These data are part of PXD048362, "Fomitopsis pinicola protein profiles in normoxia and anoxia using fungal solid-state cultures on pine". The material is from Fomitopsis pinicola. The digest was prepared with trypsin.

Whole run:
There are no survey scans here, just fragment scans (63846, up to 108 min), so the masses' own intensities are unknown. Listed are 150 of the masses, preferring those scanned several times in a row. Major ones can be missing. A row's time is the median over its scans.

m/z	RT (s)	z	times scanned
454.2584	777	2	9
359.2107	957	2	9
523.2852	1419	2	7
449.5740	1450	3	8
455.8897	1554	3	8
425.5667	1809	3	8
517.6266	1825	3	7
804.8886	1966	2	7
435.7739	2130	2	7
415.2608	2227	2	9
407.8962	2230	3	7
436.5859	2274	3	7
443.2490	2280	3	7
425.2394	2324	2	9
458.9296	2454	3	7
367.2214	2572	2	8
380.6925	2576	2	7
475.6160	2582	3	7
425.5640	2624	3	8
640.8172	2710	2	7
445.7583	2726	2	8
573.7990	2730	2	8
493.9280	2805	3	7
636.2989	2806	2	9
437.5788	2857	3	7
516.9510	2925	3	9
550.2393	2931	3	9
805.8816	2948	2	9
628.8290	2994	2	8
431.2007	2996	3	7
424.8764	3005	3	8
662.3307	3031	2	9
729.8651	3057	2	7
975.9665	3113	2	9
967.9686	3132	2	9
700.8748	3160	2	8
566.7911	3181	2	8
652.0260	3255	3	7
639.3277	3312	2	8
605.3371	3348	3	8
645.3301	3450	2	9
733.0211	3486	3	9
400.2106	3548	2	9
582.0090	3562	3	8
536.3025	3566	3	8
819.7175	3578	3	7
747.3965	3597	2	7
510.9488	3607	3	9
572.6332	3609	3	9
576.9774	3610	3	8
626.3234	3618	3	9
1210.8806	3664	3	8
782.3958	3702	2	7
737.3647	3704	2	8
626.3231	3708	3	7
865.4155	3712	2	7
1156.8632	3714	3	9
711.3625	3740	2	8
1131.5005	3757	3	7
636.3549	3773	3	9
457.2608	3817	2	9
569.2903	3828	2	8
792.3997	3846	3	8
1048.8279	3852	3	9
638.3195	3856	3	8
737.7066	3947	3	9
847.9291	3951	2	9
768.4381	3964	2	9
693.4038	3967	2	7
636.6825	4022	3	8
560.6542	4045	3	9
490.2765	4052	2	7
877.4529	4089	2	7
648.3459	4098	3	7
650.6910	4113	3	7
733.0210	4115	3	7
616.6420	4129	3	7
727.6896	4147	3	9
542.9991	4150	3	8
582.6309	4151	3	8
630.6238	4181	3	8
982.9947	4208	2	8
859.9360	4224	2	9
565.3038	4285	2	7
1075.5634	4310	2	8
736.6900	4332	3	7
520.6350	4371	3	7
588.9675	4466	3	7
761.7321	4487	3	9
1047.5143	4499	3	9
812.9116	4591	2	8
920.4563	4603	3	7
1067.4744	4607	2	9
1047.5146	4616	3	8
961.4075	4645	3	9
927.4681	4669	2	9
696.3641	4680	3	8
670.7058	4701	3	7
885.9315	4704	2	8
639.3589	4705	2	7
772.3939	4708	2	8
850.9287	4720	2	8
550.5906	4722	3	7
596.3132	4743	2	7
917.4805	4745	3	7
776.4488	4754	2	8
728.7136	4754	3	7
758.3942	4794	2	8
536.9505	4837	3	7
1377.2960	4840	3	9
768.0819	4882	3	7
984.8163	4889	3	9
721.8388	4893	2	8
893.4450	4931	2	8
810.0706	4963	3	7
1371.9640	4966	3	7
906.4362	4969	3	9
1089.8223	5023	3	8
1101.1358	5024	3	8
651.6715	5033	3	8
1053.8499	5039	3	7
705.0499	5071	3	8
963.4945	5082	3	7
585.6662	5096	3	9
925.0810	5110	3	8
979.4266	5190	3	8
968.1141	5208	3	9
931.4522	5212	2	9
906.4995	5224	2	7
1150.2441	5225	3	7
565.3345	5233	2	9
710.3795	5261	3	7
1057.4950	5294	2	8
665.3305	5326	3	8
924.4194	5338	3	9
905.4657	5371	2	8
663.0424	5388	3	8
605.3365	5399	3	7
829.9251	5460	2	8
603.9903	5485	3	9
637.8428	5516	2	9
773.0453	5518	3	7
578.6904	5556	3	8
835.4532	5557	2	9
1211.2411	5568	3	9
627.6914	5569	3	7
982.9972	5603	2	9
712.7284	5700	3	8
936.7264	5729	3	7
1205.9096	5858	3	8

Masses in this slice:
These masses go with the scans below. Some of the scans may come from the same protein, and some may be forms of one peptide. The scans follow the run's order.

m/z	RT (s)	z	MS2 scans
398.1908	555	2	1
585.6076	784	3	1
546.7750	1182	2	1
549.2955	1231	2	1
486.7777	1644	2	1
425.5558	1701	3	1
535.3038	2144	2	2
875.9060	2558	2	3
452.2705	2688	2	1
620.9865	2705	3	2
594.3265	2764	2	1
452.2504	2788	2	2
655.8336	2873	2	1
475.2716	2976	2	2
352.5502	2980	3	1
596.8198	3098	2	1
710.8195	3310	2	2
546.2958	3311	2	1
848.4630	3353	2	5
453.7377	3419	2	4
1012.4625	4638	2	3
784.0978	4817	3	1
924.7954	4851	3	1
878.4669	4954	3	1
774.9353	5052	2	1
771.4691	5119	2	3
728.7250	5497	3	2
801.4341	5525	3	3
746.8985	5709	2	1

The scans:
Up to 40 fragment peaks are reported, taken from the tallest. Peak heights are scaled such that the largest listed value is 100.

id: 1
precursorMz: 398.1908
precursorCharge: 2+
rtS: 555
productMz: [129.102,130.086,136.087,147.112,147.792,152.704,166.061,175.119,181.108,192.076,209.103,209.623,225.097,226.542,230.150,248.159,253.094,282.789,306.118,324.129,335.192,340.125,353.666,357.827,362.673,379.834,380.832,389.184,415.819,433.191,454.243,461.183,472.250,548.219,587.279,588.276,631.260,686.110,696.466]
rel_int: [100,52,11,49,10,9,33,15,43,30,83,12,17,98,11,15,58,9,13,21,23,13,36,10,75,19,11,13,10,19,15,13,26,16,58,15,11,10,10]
Fragment annotation:
147.112,y(1)
248.159,y(2)
335.192,y(3)
472.250,y(4)
587.279,y(5)
362.673,y(6)^2+
209.103,b(2)
324.129,b(3)
461.183,b(4)
548.219,b(5)
129.102,y(1)-18
130.086,y(1)-17
230.150,y(2)-18
454.243,y(4)-18
353.666,y(6)-18^2+
306.118,b(3)-18
631.260,b(6)-18
181.108,a(2)
433.191,a(4)
389.184,parent-18^2+
225.097,internal HS
253.094,internal HD
340.125,internal DHS
Putative IDs: {"AHDHSTK": 0.99}

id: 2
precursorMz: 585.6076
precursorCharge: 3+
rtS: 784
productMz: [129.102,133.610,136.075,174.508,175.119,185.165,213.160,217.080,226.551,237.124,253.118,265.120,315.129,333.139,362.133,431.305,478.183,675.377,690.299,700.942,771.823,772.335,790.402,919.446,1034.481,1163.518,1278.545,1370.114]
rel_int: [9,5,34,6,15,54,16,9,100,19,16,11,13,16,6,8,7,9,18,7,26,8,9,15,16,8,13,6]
Fragment annotation:
175.119,y(1)
431.305,y(3)
675.377,y(5)
790.402,y(6)
919.446,y(7)
1034.481,y(8)
1163.518,y(9)
1278.545,y(10)
690.299,y(11)^2+
771.823,y(12)^2+
213.160,b(2)
185.165,a(2)
217.080,internal TD
237.124,internal YT-28
265.120,internal YT
136.075,immonium Y
Putative IDs: {"VIYTDEDEDEDKKR": 0.99}

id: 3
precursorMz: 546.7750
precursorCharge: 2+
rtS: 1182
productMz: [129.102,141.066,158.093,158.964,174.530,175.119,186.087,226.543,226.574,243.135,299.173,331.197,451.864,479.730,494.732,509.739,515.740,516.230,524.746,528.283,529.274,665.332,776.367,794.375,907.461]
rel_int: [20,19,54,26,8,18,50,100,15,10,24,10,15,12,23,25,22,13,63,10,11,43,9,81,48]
Fragment annotation:
175.119,y(1)
665.332,y(5)
794.375,y(6)
907.461,y(7)
186.087,b(2)
299.173,b(3)
776.367,y(6)-18
158.093,a(2)
243.135,internal IE
Putative IDs: {"NAIEAQQYR": 0.99}

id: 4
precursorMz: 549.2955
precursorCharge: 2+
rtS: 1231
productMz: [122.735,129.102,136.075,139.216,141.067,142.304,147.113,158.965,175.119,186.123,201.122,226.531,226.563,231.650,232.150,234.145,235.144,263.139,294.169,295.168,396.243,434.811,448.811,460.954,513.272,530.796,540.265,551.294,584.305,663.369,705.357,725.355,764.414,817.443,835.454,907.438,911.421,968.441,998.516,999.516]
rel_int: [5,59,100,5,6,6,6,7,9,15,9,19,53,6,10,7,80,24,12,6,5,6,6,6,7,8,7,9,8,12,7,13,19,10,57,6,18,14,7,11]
Fragment annotation:
147.113,y(1)
234.145,y(2)
663.369,y(6)
764.414,y(7)
835.454,y(8)
998.516,y(9)
263.139,b(2)
129.102,y(1)-18
817.443,y(8)-18
235.144,a(2)
201.122,internal LS
136.075,immonium Y
Putative IDs: {"VYATTSQLSK": 0.99}

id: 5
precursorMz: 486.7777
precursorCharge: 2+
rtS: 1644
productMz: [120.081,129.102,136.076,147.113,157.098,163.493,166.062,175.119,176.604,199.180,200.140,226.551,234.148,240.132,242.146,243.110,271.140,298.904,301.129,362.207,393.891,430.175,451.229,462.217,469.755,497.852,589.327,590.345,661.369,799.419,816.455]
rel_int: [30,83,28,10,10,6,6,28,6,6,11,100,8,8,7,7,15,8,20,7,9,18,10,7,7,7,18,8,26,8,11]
Fragment annotation:
147.113,y(1)
234.148,y(2)
589.327,y(6)
816.455,y(8)
157.098,b(2)
271.140,b(3)
799.419,y(8)-17
129.102,a(2)
243.110,internal GQG
Putative IDs: {"GVNLGQGISK": 0.99}

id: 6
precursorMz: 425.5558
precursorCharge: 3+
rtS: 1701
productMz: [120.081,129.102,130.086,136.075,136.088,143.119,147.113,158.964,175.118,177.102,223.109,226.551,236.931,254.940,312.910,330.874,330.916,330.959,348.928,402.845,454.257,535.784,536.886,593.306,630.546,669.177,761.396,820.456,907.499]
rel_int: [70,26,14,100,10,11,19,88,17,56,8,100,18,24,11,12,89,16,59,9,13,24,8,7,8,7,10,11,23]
Fragment annotation:
147.113,y(1)
820.456,y(7)
907.499,y(8)
454.257,y(8)^2+
535.784,y(9)^2+
129.102,y(1)-18
130.086,y(1)-17
177.102,a(2)
120.081,immonium F
136.075,immonium Y
Putative IDs: {"GFYSSVRPAYK": 0.90}

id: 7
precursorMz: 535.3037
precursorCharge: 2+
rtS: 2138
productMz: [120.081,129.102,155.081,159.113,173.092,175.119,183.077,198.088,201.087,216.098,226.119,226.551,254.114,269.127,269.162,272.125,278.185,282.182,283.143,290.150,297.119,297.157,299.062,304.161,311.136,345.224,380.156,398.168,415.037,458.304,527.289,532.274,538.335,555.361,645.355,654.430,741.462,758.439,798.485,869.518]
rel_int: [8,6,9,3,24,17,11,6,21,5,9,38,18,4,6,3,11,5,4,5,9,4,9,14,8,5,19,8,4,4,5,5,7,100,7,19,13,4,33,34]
Fragment annotation:
175.119,y(1)
345.224,y(3)
458.304,y(4)
555.361,y(5)
278.185,y(5)^2+
654.430,y(6)
741.462,y(7)
798.485,y(8)
869.518,y(9)
201.087,b(2)
272.125,b(3)
538.335,y(5)-17
183.077,b(2)-18
254.114,b(3)-18
311.136,b(4)-18
398.168,b(5)-18
173.092,a(2)
198.088,internal AGS-18
216.098,internal AGS
282.182,internal PLA
Putative IDs: {"EAAGSVPLAVR": 0.99}

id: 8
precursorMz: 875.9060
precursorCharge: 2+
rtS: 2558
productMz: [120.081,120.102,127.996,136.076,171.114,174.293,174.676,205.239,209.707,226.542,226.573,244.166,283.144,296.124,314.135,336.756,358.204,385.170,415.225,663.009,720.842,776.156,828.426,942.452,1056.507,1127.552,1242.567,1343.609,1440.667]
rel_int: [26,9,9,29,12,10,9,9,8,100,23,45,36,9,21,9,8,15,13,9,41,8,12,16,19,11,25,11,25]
Fragment annotation:
244.166,y(2)
358.204,y(3)
415.225,y(4)
828.426,y(8)
942.452,y(9)
1056.507,y(10)
1127.552,y(11)
1242.567,y(12)
1343.609,y(13)
1440.667,y(14)
720.842,y(14)^2+
283.144,a(2)
171.114,internal LG
296.124,internal PTD-18
314.135,internal PTD
385.170,internal PTDA
120.081,immonium F
136.076,immonium Y
Putative IDs: {"FYPTDANNADNLGNPK": 0.99}

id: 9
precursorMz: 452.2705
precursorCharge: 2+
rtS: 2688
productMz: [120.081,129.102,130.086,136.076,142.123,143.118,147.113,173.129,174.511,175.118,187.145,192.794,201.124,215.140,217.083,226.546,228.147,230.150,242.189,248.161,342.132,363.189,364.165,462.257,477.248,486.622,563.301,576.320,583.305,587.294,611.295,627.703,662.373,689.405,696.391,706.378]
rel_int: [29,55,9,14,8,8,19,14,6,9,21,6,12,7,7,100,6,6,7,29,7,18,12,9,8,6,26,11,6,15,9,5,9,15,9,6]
Fragment annotation:
147.113,y(1)
364.165,y(3)
477.248,y(4)
576.320,y(5)
689.405,y(6)
215.140,b(2)
129.102,y(1)-18
130.086,y(1)-17
187.145,a(2)
Putative IDs: {"LTIVIC[Carbamidomethyl]GK": 0.99}
Another precursor seems to contribute: LKLPDEVTVDTK [z=3] - b(2) 242.189, y(2) 248.161, y(3) 363.189, y(4) 462.257, y(6) 662.373, b(6) 696.391

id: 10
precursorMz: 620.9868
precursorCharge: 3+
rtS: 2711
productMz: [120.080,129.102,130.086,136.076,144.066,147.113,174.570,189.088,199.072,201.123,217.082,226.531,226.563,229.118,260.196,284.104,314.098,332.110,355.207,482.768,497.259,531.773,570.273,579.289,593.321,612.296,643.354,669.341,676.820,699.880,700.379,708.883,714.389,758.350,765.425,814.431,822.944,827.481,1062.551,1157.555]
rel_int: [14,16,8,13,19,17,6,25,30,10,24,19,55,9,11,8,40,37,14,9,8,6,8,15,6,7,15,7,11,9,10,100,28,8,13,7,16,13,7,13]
Fragment annotation:
147.113,y(1)
260.196,y(2)
1062.551,y(11)
531.773,y(11)^2+
708.883,y(14)^2+
765.425,y(15)^2+
822.944,y(16)^2+
217.082,b(2)
332.110,b(3)
1157.555,b(11)
579.289,b(11)^2+
129.102,y(1)-18
130.086,y(1)-17
699.880,y(14)-18^2+
700.379,y(14)-17^2+
814.431,y(16)-17^2+
199.072,b(2)-18
314.098,b(3)-18
570.273,b(11)-18^2+
189.088,a(2)
201.123,internal DL-28
229.118,internal DL
355.207,internal PTR
120.080,immonium F
Putative IDs: {"DTDLPTRPGFGTGGTQIK": 0.90}

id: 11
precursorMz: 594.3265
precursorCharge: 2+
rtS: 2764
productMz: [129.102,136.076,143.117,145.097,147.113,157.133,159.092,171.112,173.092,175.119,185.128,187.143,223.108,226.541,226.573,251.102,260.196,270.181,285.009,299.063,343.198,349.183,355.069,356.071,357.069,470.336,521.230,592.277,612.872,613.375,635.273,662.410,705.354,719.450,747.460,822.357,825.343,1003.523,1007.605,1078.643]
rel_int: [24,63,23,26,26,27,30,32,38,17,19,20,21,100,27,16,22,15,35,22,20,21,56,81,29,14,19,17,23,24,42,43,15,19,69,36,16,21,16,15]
Fragment annotation:
147.113,y(1)
592.277,y(6)
705.354,y(7)
1003.523,y(10)
185.128,b(2)
129.102,y(1)-18
157.133,a(2)
Putative IDs: {"IAGQLLMADGAK": 0.90}

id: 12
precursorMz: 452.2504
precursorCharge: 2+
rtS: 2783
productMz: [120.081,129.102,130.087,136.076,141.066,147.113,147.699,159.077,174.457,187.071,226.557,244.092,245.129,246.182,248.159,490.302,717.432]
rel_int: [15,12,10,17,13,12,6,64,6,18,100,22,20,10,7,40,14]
Fragment annotation:
147.113,y(1)
246.182,y(2)
490.302,y(4)
717.432,y(7)
187.071,b(2)
244.092,b(3)
129.102,y(1)-18
130.087,y(1)-17
159.077,a(2)
245.129,internal PF
120.081,immonium F
Putative IDs: {"DAGAVPFVK": 0.99}

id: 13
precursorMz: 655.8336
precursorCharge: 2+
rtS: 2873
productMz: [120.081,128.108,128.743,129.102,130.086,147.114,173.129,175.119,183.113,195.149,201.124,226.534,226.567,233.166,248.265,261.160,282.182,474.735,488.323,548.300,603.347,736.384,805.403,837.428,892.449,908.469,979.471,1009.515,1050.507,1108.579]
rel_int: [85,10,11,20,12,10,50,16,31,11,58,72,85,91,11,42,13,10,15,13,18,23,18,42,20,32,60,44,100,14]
Fragment annotation:
175.119,y(1)
488.323,y(4)
603.347,y(5)
805.403,y(7)
979.471,y(9)
1050.507,y(10)
261.160,b(2)
233.166,a(2)
173.129,internal TV-28
183.113,internal TV-18
201.124,internal TV
120.081,immonium F
Putative IDs: {"FLASSSDDLTVR": 0.99}

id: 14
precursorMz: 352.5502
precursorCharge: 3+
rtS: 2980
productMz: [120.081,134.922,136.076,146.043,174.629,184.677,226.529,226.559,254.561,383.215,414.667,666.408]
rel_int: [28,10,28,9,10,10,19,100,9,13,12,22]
Fragment annotation:
383.215,y(3)
666.408,y(6)
136.076,immonium Y
Putative IDs: {"LLYGLIHAR": 0.90}

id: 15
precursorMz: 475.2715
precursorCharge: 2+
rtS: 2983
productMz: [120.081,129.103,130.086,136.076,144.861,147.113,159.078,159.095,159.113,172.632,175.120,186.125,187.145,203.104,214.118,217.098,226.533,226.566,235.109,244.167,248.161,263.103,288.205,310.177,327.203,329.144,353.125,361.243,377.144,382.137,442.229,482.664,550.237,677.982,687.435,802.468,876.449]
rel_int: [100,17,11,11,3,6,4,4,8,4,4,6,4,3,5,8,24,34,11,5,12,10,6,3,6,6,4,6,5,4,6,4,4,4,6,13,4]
Fragment annotation:
147.113,y(1)
248.161,y(2)
361.243,y(3)
687.435,y(6)
802.468,y(7)
263.103,b(2)
377.144,b(3)
129.103,y(1)-18
130.086,y(1)-17
235.109,a(2)
186.125,internal NV-28
214.118,internal NV
327.203,internal NVL
329.144,internal DNV
442.229,internal DNVL
120.081,immonium F
Putative IDs: {"FDNVLLTK": 0.99}

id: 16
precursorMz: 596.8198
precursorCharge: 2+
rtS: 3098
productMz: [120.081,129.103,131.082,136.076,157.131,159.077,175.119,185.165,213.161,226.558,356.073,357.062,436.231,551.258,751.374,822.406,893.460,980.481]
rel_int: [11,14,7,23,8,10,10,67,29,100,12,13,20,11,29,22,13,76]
Fragment annotation:
175.119,y(1)
436.231,y(3)
551.258,y(4)
751.374,y(6)
822.406,y(7)
980.481,y(9)
213.161,b(2)
185.165,a(2)
131.082,internal SA-28
159.077,internal SA
120.081,immonium F
Putative IDs: {"LVSAASIDFNR": 0.99}

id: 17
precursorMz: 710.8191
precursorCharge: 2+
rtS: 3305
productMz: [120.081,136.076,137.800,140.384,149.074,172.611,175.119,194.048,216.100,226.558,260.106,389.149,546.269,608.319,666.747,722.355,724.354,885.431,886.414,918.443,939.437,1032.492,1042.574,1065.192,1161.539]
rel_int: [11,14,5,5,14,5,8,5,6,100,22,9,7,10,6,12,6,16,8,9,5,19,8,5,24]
Fragment annotation:
175.119,y(1)
608.319,y(6)
722.355,y(7)
885.431,y(8)
1032.492,y(9)
1161.539,y(10)
260.106,b(2)
389.149,b(3)
120.081,immonium F
136.076,immonium Y
Putative IDs: {"MQEFYNASFGAR": 0.99}

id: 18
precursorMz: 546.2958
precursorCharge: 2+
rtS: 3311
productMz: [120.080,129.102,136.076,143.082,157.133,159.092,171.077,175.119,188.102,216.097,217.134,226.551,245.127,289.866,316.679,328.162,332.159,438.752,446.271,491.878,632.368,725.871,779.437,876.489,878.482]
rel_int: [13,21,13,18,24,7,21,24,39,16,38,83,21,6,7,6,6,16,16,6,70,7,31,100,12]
Fragment annotation:
175.119,y(1)
446.271,y(4)
632.368,y(6)
779.437,y(7)
876.489,y(8)
438.752,y(8)^2+
216.097,b(2)
188.102,a(2)
217.134,internal PF-28
245.127,internal PF
332.159,internal PFS
120.080,immonium F
Putative IDs: {"NTPFSVTLGR": 0.99}

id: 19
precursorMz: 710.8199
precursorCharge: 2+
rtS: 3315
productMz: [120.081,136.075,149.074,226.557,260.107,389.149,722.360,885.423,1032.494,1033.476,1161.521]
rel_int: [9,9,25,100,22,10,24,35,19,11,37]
The same precursor as scan 17 and at about the same time. The peaks in common include that scan's b(2), b(3), y(7), y(8) and y(9).
Fragment annotation:
722.360,y(7)
885.423,y(8)
1032.494,y(9)
260.107,b(2)
389.149,b(3)
120.081,immonium F
136.075,immonium Y
Putative IDs: {"MQEFYNASFGAR": 0.90}

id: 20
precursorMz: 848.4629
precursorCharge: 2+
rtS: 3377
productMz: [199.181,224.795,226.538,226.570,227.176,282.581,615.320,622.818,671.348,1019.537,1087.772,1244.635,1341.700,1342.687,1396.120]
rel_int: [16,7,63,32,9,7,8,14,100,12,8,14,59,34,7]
Fragment annotation:
615.320,y(6)
1019.537,y(9)
1244.635,y(11)
622.818,y(11)^2+
1341.700,y(12)
671.348,y(12)^2+
227.176,b(2)
199.181,a(2)
Putative IDs: {"ILQPPQLQYGQGTPR": 0.90}

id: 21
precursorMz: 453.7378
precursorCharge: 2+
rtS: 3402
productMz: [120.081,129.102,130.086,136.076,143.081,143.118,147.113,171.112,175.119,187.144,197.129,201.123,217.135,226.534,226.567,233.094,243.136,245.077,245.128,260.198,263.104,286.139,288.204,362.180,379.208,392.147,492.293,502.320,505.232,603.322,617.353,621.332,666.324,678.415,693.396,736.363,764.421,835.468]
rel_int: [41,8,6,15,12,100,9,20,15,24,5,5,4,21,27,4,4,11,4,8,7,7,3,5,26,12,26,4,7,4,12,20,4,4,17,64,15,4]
Fragment annotation:
175.119,y(1)
379.208,y(3)
492.293,y(4)
621.332,y(5)
736.363,y(6)
171.112,b(2)
286.139,b(3)
362.180,y(3)-17
603.322,y(5)-18
143.118,a(2)
245.077,internal DE
120.081,immonium F
Putative IDs: {"GLDELGFR": 0.99}

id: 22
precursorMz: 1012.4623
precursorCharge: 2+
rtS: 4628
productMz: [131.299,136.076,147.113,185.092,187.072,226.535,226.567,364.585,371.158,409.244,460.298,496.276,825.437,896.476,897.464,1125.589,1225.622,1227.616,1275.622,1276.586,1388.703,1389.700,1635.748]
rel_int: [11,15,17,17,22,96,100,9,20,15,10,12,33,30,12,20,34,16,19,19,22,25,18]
Fragment annotation: none made
Putative IDs: unknown

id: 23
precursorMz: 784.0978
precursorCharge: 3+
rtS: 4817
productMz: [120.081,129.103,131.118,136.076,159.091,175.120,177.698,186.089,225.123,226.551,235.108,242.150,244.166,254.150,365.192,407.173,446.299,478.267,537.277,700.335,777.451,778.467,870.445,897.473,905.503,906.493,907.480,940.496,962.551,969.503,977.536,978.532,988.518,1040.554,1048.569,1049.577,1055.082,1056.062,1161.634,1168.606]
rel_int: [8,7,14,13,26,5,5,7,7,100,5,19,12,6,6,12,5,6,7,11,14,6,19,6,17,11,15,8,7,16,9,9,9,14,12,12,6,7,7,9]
Fragment annotation:
244.166,y(2)
478.267,y(4)
907.480,y(9)
905.503,y(17)^2+
1055.082,y(20)^2+
242.150,b(2)
129.103,y(1)-18
225.123,b(2)-17
120.081,immonium F
Putative IDs: {"LQADIPSLHQNLITGASLSFPK": 0.60, "something unlisted": 0.40}
Another precursor seems to contribute: YGWLAAEPAYVSLK [z=2] - b(3) 407.173, y(4) 446.299, y(7) 777.451, y(8) 906.493, y(9) 977.536, y(10) 1048.569

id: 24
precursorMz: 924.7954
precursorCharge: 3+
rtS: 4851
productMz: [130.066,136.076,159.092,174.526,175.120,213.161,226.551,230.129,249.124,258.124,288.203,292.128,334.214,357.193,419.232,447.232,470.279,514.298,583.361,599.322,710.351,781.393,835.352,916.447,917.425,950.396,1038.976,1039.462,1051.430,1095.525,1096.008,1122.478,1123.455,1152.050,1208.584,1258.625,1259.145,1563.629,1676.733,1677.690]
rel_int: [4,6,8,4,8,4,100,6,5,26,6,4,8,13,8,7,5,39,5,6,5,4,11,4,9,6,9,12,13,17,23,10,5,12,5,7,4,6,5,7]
Fragment annotation:
175.120,y(1)
288.203,y(2)
514.298,y(4)
916.447,y(8)
917.425,y(16)^2+
1038.976,y(18)^2+
1152.050,y(20)^2+
1208.584,y(21)^2+
258.124,b(2)
357.193,b(3)
470.279,b(4)
583.361,b(5)
230.129,a(2)
159.092,immonium W
Putative IDs: {"WAVLLIQDGNQRDEFAGETDPELR": 0.90}

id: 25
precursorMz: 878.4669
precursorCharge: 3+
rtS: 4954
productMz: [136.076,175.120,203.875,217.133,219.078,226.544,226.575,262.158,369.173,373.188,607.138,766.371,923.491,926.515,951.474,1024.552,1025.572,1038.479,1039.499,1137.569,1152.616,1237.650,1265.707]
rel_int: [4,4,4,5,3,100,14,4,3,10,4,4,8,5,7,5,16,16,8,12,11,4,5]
Fragment annotation:
175.120,y(1)
766.371,y(6)
951.474,y(8)
1038.479,y(9)
1137.569,y(10)
926.515,b(8)
1025.572,b(9)
373.188,internal PFQ
Putative IDs: {"IIHLTFSNVPFQVVSGQQSTFQR": 0.90}

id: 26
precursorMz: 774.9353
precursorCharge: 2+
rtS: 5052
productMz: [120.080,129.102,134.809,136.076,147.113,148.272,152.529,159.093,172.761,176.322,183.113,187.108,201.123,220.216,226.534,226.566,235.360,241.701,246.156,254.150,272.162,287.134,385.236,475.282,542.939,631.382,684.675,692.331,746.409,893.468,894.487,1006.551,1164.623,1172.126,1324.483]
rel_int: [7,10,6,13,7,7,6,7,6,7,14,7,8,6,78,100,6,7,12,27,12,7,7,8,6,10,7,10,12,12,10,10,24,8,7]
Fragment annotation:
147.113,y(1)
475.282,y(4)
631.382,y(6)
746.409,y(7)
893.468,y(8)
1006.551,y(9)
1164.623,y(11)
201.123,b(2)
272.162,b(3)
129.102,y(1)-18
183.113,b(2)-18
254.150,b(3)-18
120.080,immonium F
Putative IDs: {"VTALGTIFDGVQLSK": 0.99}

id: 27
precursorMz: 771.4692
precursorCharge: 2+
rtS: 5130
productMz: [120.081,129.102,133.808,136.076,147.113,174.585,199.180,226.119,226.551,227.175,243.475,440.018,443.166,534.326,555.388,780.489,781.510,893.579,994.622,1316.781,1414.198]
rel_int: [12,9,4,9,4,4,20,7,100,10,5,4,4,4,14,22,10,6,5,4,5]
Fragment annotation:
147.113,y(1)
555.388,y(5)
780.489,y(7)
893.579,y(8)
994.622,y(9)
227.175,b(2)
129.102,y(1)-18
199.180,a(2)
120.081,immonium F
Putative IDs: {"LISSFTLPQPLVVK": 0.90}

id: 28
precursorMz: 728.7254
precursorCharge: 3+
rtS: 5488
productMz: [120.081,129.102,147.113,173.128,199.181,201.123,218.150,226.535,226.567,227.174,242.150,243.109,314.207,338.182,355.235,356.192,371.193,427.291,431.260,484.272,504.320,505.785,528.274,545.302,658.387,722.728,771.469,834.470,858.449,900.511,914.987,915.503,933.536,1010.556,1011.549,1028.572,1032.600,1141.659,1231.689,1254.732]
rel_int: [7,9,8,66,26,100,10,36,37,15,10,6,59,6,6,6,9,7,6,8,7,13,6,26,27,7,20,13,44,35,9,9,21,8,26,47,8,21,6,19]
Fragment annotation:
858.449,y(14)^2+
914.987,y(15)^2+
1028.572,y(17)^2+
243.109,b(2)
356.192,b(3)
338.182,b(3)-18
722.728,parent-18^3+
120.081,immonium F
Putative IDs: {"QNLLPAELC[Carbamidomethyl]TILDRQPFR": 0.60, "something unlisted": 0.40}
Another precursor seems to contribute: TVLIQELINNVAK [z=2] - y(1) 147.113, b(2) 201.123, y(2) 218.150, b(3) 314.207, b(4) 427.291, y(4) 431.260, y(5) 545.302, y(6) 658.387, y(7) 771.469, y(8) 900.511, y(10) 1141.659

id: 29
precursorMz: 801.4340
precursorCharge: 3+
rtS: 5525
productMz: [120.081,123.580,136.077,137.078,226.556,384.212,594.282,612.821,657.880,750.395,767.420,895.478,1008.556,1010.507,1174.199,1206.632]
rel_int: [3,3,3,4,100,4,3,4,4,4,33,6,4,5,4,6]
Fragment annotation:
123.580,y(2)^2+
767.420,y(7)
384.212,y(7)^2+
895.478,y(8)
1008.556,y(9)
1010.507,b(9)
612.821,b(11)^2+
750.395,y(7)-17
1206.632,b(11)-18
Putative IDs: {"LLDEHIASMITVALQPPNVNAR": 0.90}

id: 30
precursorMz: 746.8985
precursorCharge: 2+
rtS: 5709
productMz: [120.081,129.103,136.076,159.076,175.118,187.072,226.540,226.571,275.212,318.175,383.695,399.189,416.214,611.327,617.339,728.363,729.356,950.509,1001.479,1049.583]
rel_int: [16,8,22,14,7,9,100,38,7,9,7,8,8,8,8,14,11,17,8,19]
Fragment annotation:
950.509,y(8)
1049.583,y(9)
159.076,b(2)
129.103,y(1)-18
120.081,immonium F
Putative IDs: {"TGEGVVELFTEIAK": 0.60, "something unlisted": 0.40}

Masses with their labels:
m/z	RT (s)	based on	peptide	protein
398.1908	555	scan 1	AHDHSTK	Piwi domain-containing protein (S8DHV9)
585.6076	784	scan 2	VIYTDEDEDEDKKR	Piwi domain-containing protein (S8DHV9)
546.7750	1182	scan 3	NAIEAQQYR	amidase (S8DNA7)
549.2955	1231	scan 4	VYATTSQLSK	Uncharacterized protein (S8DQJ9)
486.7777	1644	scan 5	GVNLGQGISK	Uncharacterized protein (S8DZN0)
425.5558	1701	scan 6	GFYSSVRPAYK	Piwi domain-containing protein (S8DHV9)
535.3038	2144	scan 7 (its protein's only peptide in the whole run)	EAAGSVPLAVR	GH16 domain-containing protein (S8EJT5) (rests on one peptide)
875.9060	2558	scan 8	FYPTDANNADNLGNPK	Piwi domain-containing protein (S8DHV9)
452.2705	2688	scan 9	LTIVIC[Carbamidomethyl]GK	Piwi domain-containing protein (S8DHV9)
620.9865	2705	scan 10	DTDLPTRPGFGTGGTQIK	Piwi domain-containing protein (S8DHV9)
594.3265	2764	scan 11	IAGQLLMADGAK	amidase (S8DNA7)
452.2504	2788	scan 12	DAGAVPFVK	amidase (S8DNA7)
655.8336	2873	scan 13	FLASSSDDLTVR	CIA1
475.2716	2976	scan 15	FDNVLLTK	Uncharacterized protein (S8DZN0)
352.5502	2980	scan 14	LLYGLIHAR	Casein kinase II subunit beta (S8DR13)
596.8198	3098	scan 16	LVSAASIDFNR	Uncharacterized protein (S8DZN0)
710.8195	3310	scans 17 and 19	MQEFYNASFGAR	Piwi domain-containing protein (S8DHV9)
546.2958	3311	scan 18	NTPFSVTLGR	peptidylprolyl isomerase (S8G2N4)
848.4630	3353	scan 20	ILQPPQLQYGQGTPR	Piwi domain-containing protein (S8DHV9)
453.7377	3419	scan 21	GLDELGFR	Piwi domain-containing protein (S8DHV9)
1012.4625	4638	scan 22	unknown	-
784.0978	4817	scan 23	LQADIPSLHQNLITGASLSFPK (uncertain)	Uncharacterized protein (S8DZN0), if the peptide is right
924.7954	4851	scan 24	WAVLLIQDGNQRDEFAGETDPELR	Piwi domain-containing protein (S8DHV9)
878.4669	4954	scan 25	IIHLTFSNVPFQVVSGQQSTFQR	Uncharacterized protein (S8DZN0)
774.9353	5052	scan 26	VTALGTIFDGVQLSK	Uncharacterized protein (S8DZN0)
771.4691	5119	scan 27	LISSFTLPQPLVVK	Piwi domain-containing protein (S8DHV9)
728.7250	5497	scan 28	QNLLPAELC[Carbamidomethyl]TILDRQPFR (uncertain)	Piwi domain-containing protein (S8DHV9), if the peptide is right
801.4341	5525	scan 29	LLDEHIASMITVALQPPNVNAR	Piwi domain-containing protein (S8DHV9)
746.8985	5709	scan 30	TGEGVVELFTEIAK (uncertain)	Ras-domain-containing protein (A0A165UCX7), if the peptide is right

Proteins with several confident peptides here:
- Scans 1, 2, 6, 8, 9, 10, 17, 19, 20, 21, 24, 27 and 29: 12 peptides of Piwi domain-containing protein (FOMPIDRAFT_1026619, S8DHV9, Fomitopsis schrenkii). These scans cover residues 131-148, 203-237, 322-332, 355-366, 457-478, 484-491, 515-529, 552-575, 826-833 and 839-854 of its 986 residues. Scan 28 may belong here too.
- Scans 3, 11 and 12: 3 peptides of amidase (FOMPIDRAFT_86402, S8DNA7, Fomitopsis schrenkii). These scans cover residues 143-151, 342-353 and 497-505 of its 559 residues.
- Scans 5, 15, 16, 25 and 26: 5 peptides of Uncharacterized protein (FOMPIDRAFT_1051909, S8DZN0, Fomitopsis schrenkii). These scans cover residues 290-299, 1212-1234, 1617-1627, 1728-1742 and 2245-2252 of its 2428 residues. Scan 23 may belong here too.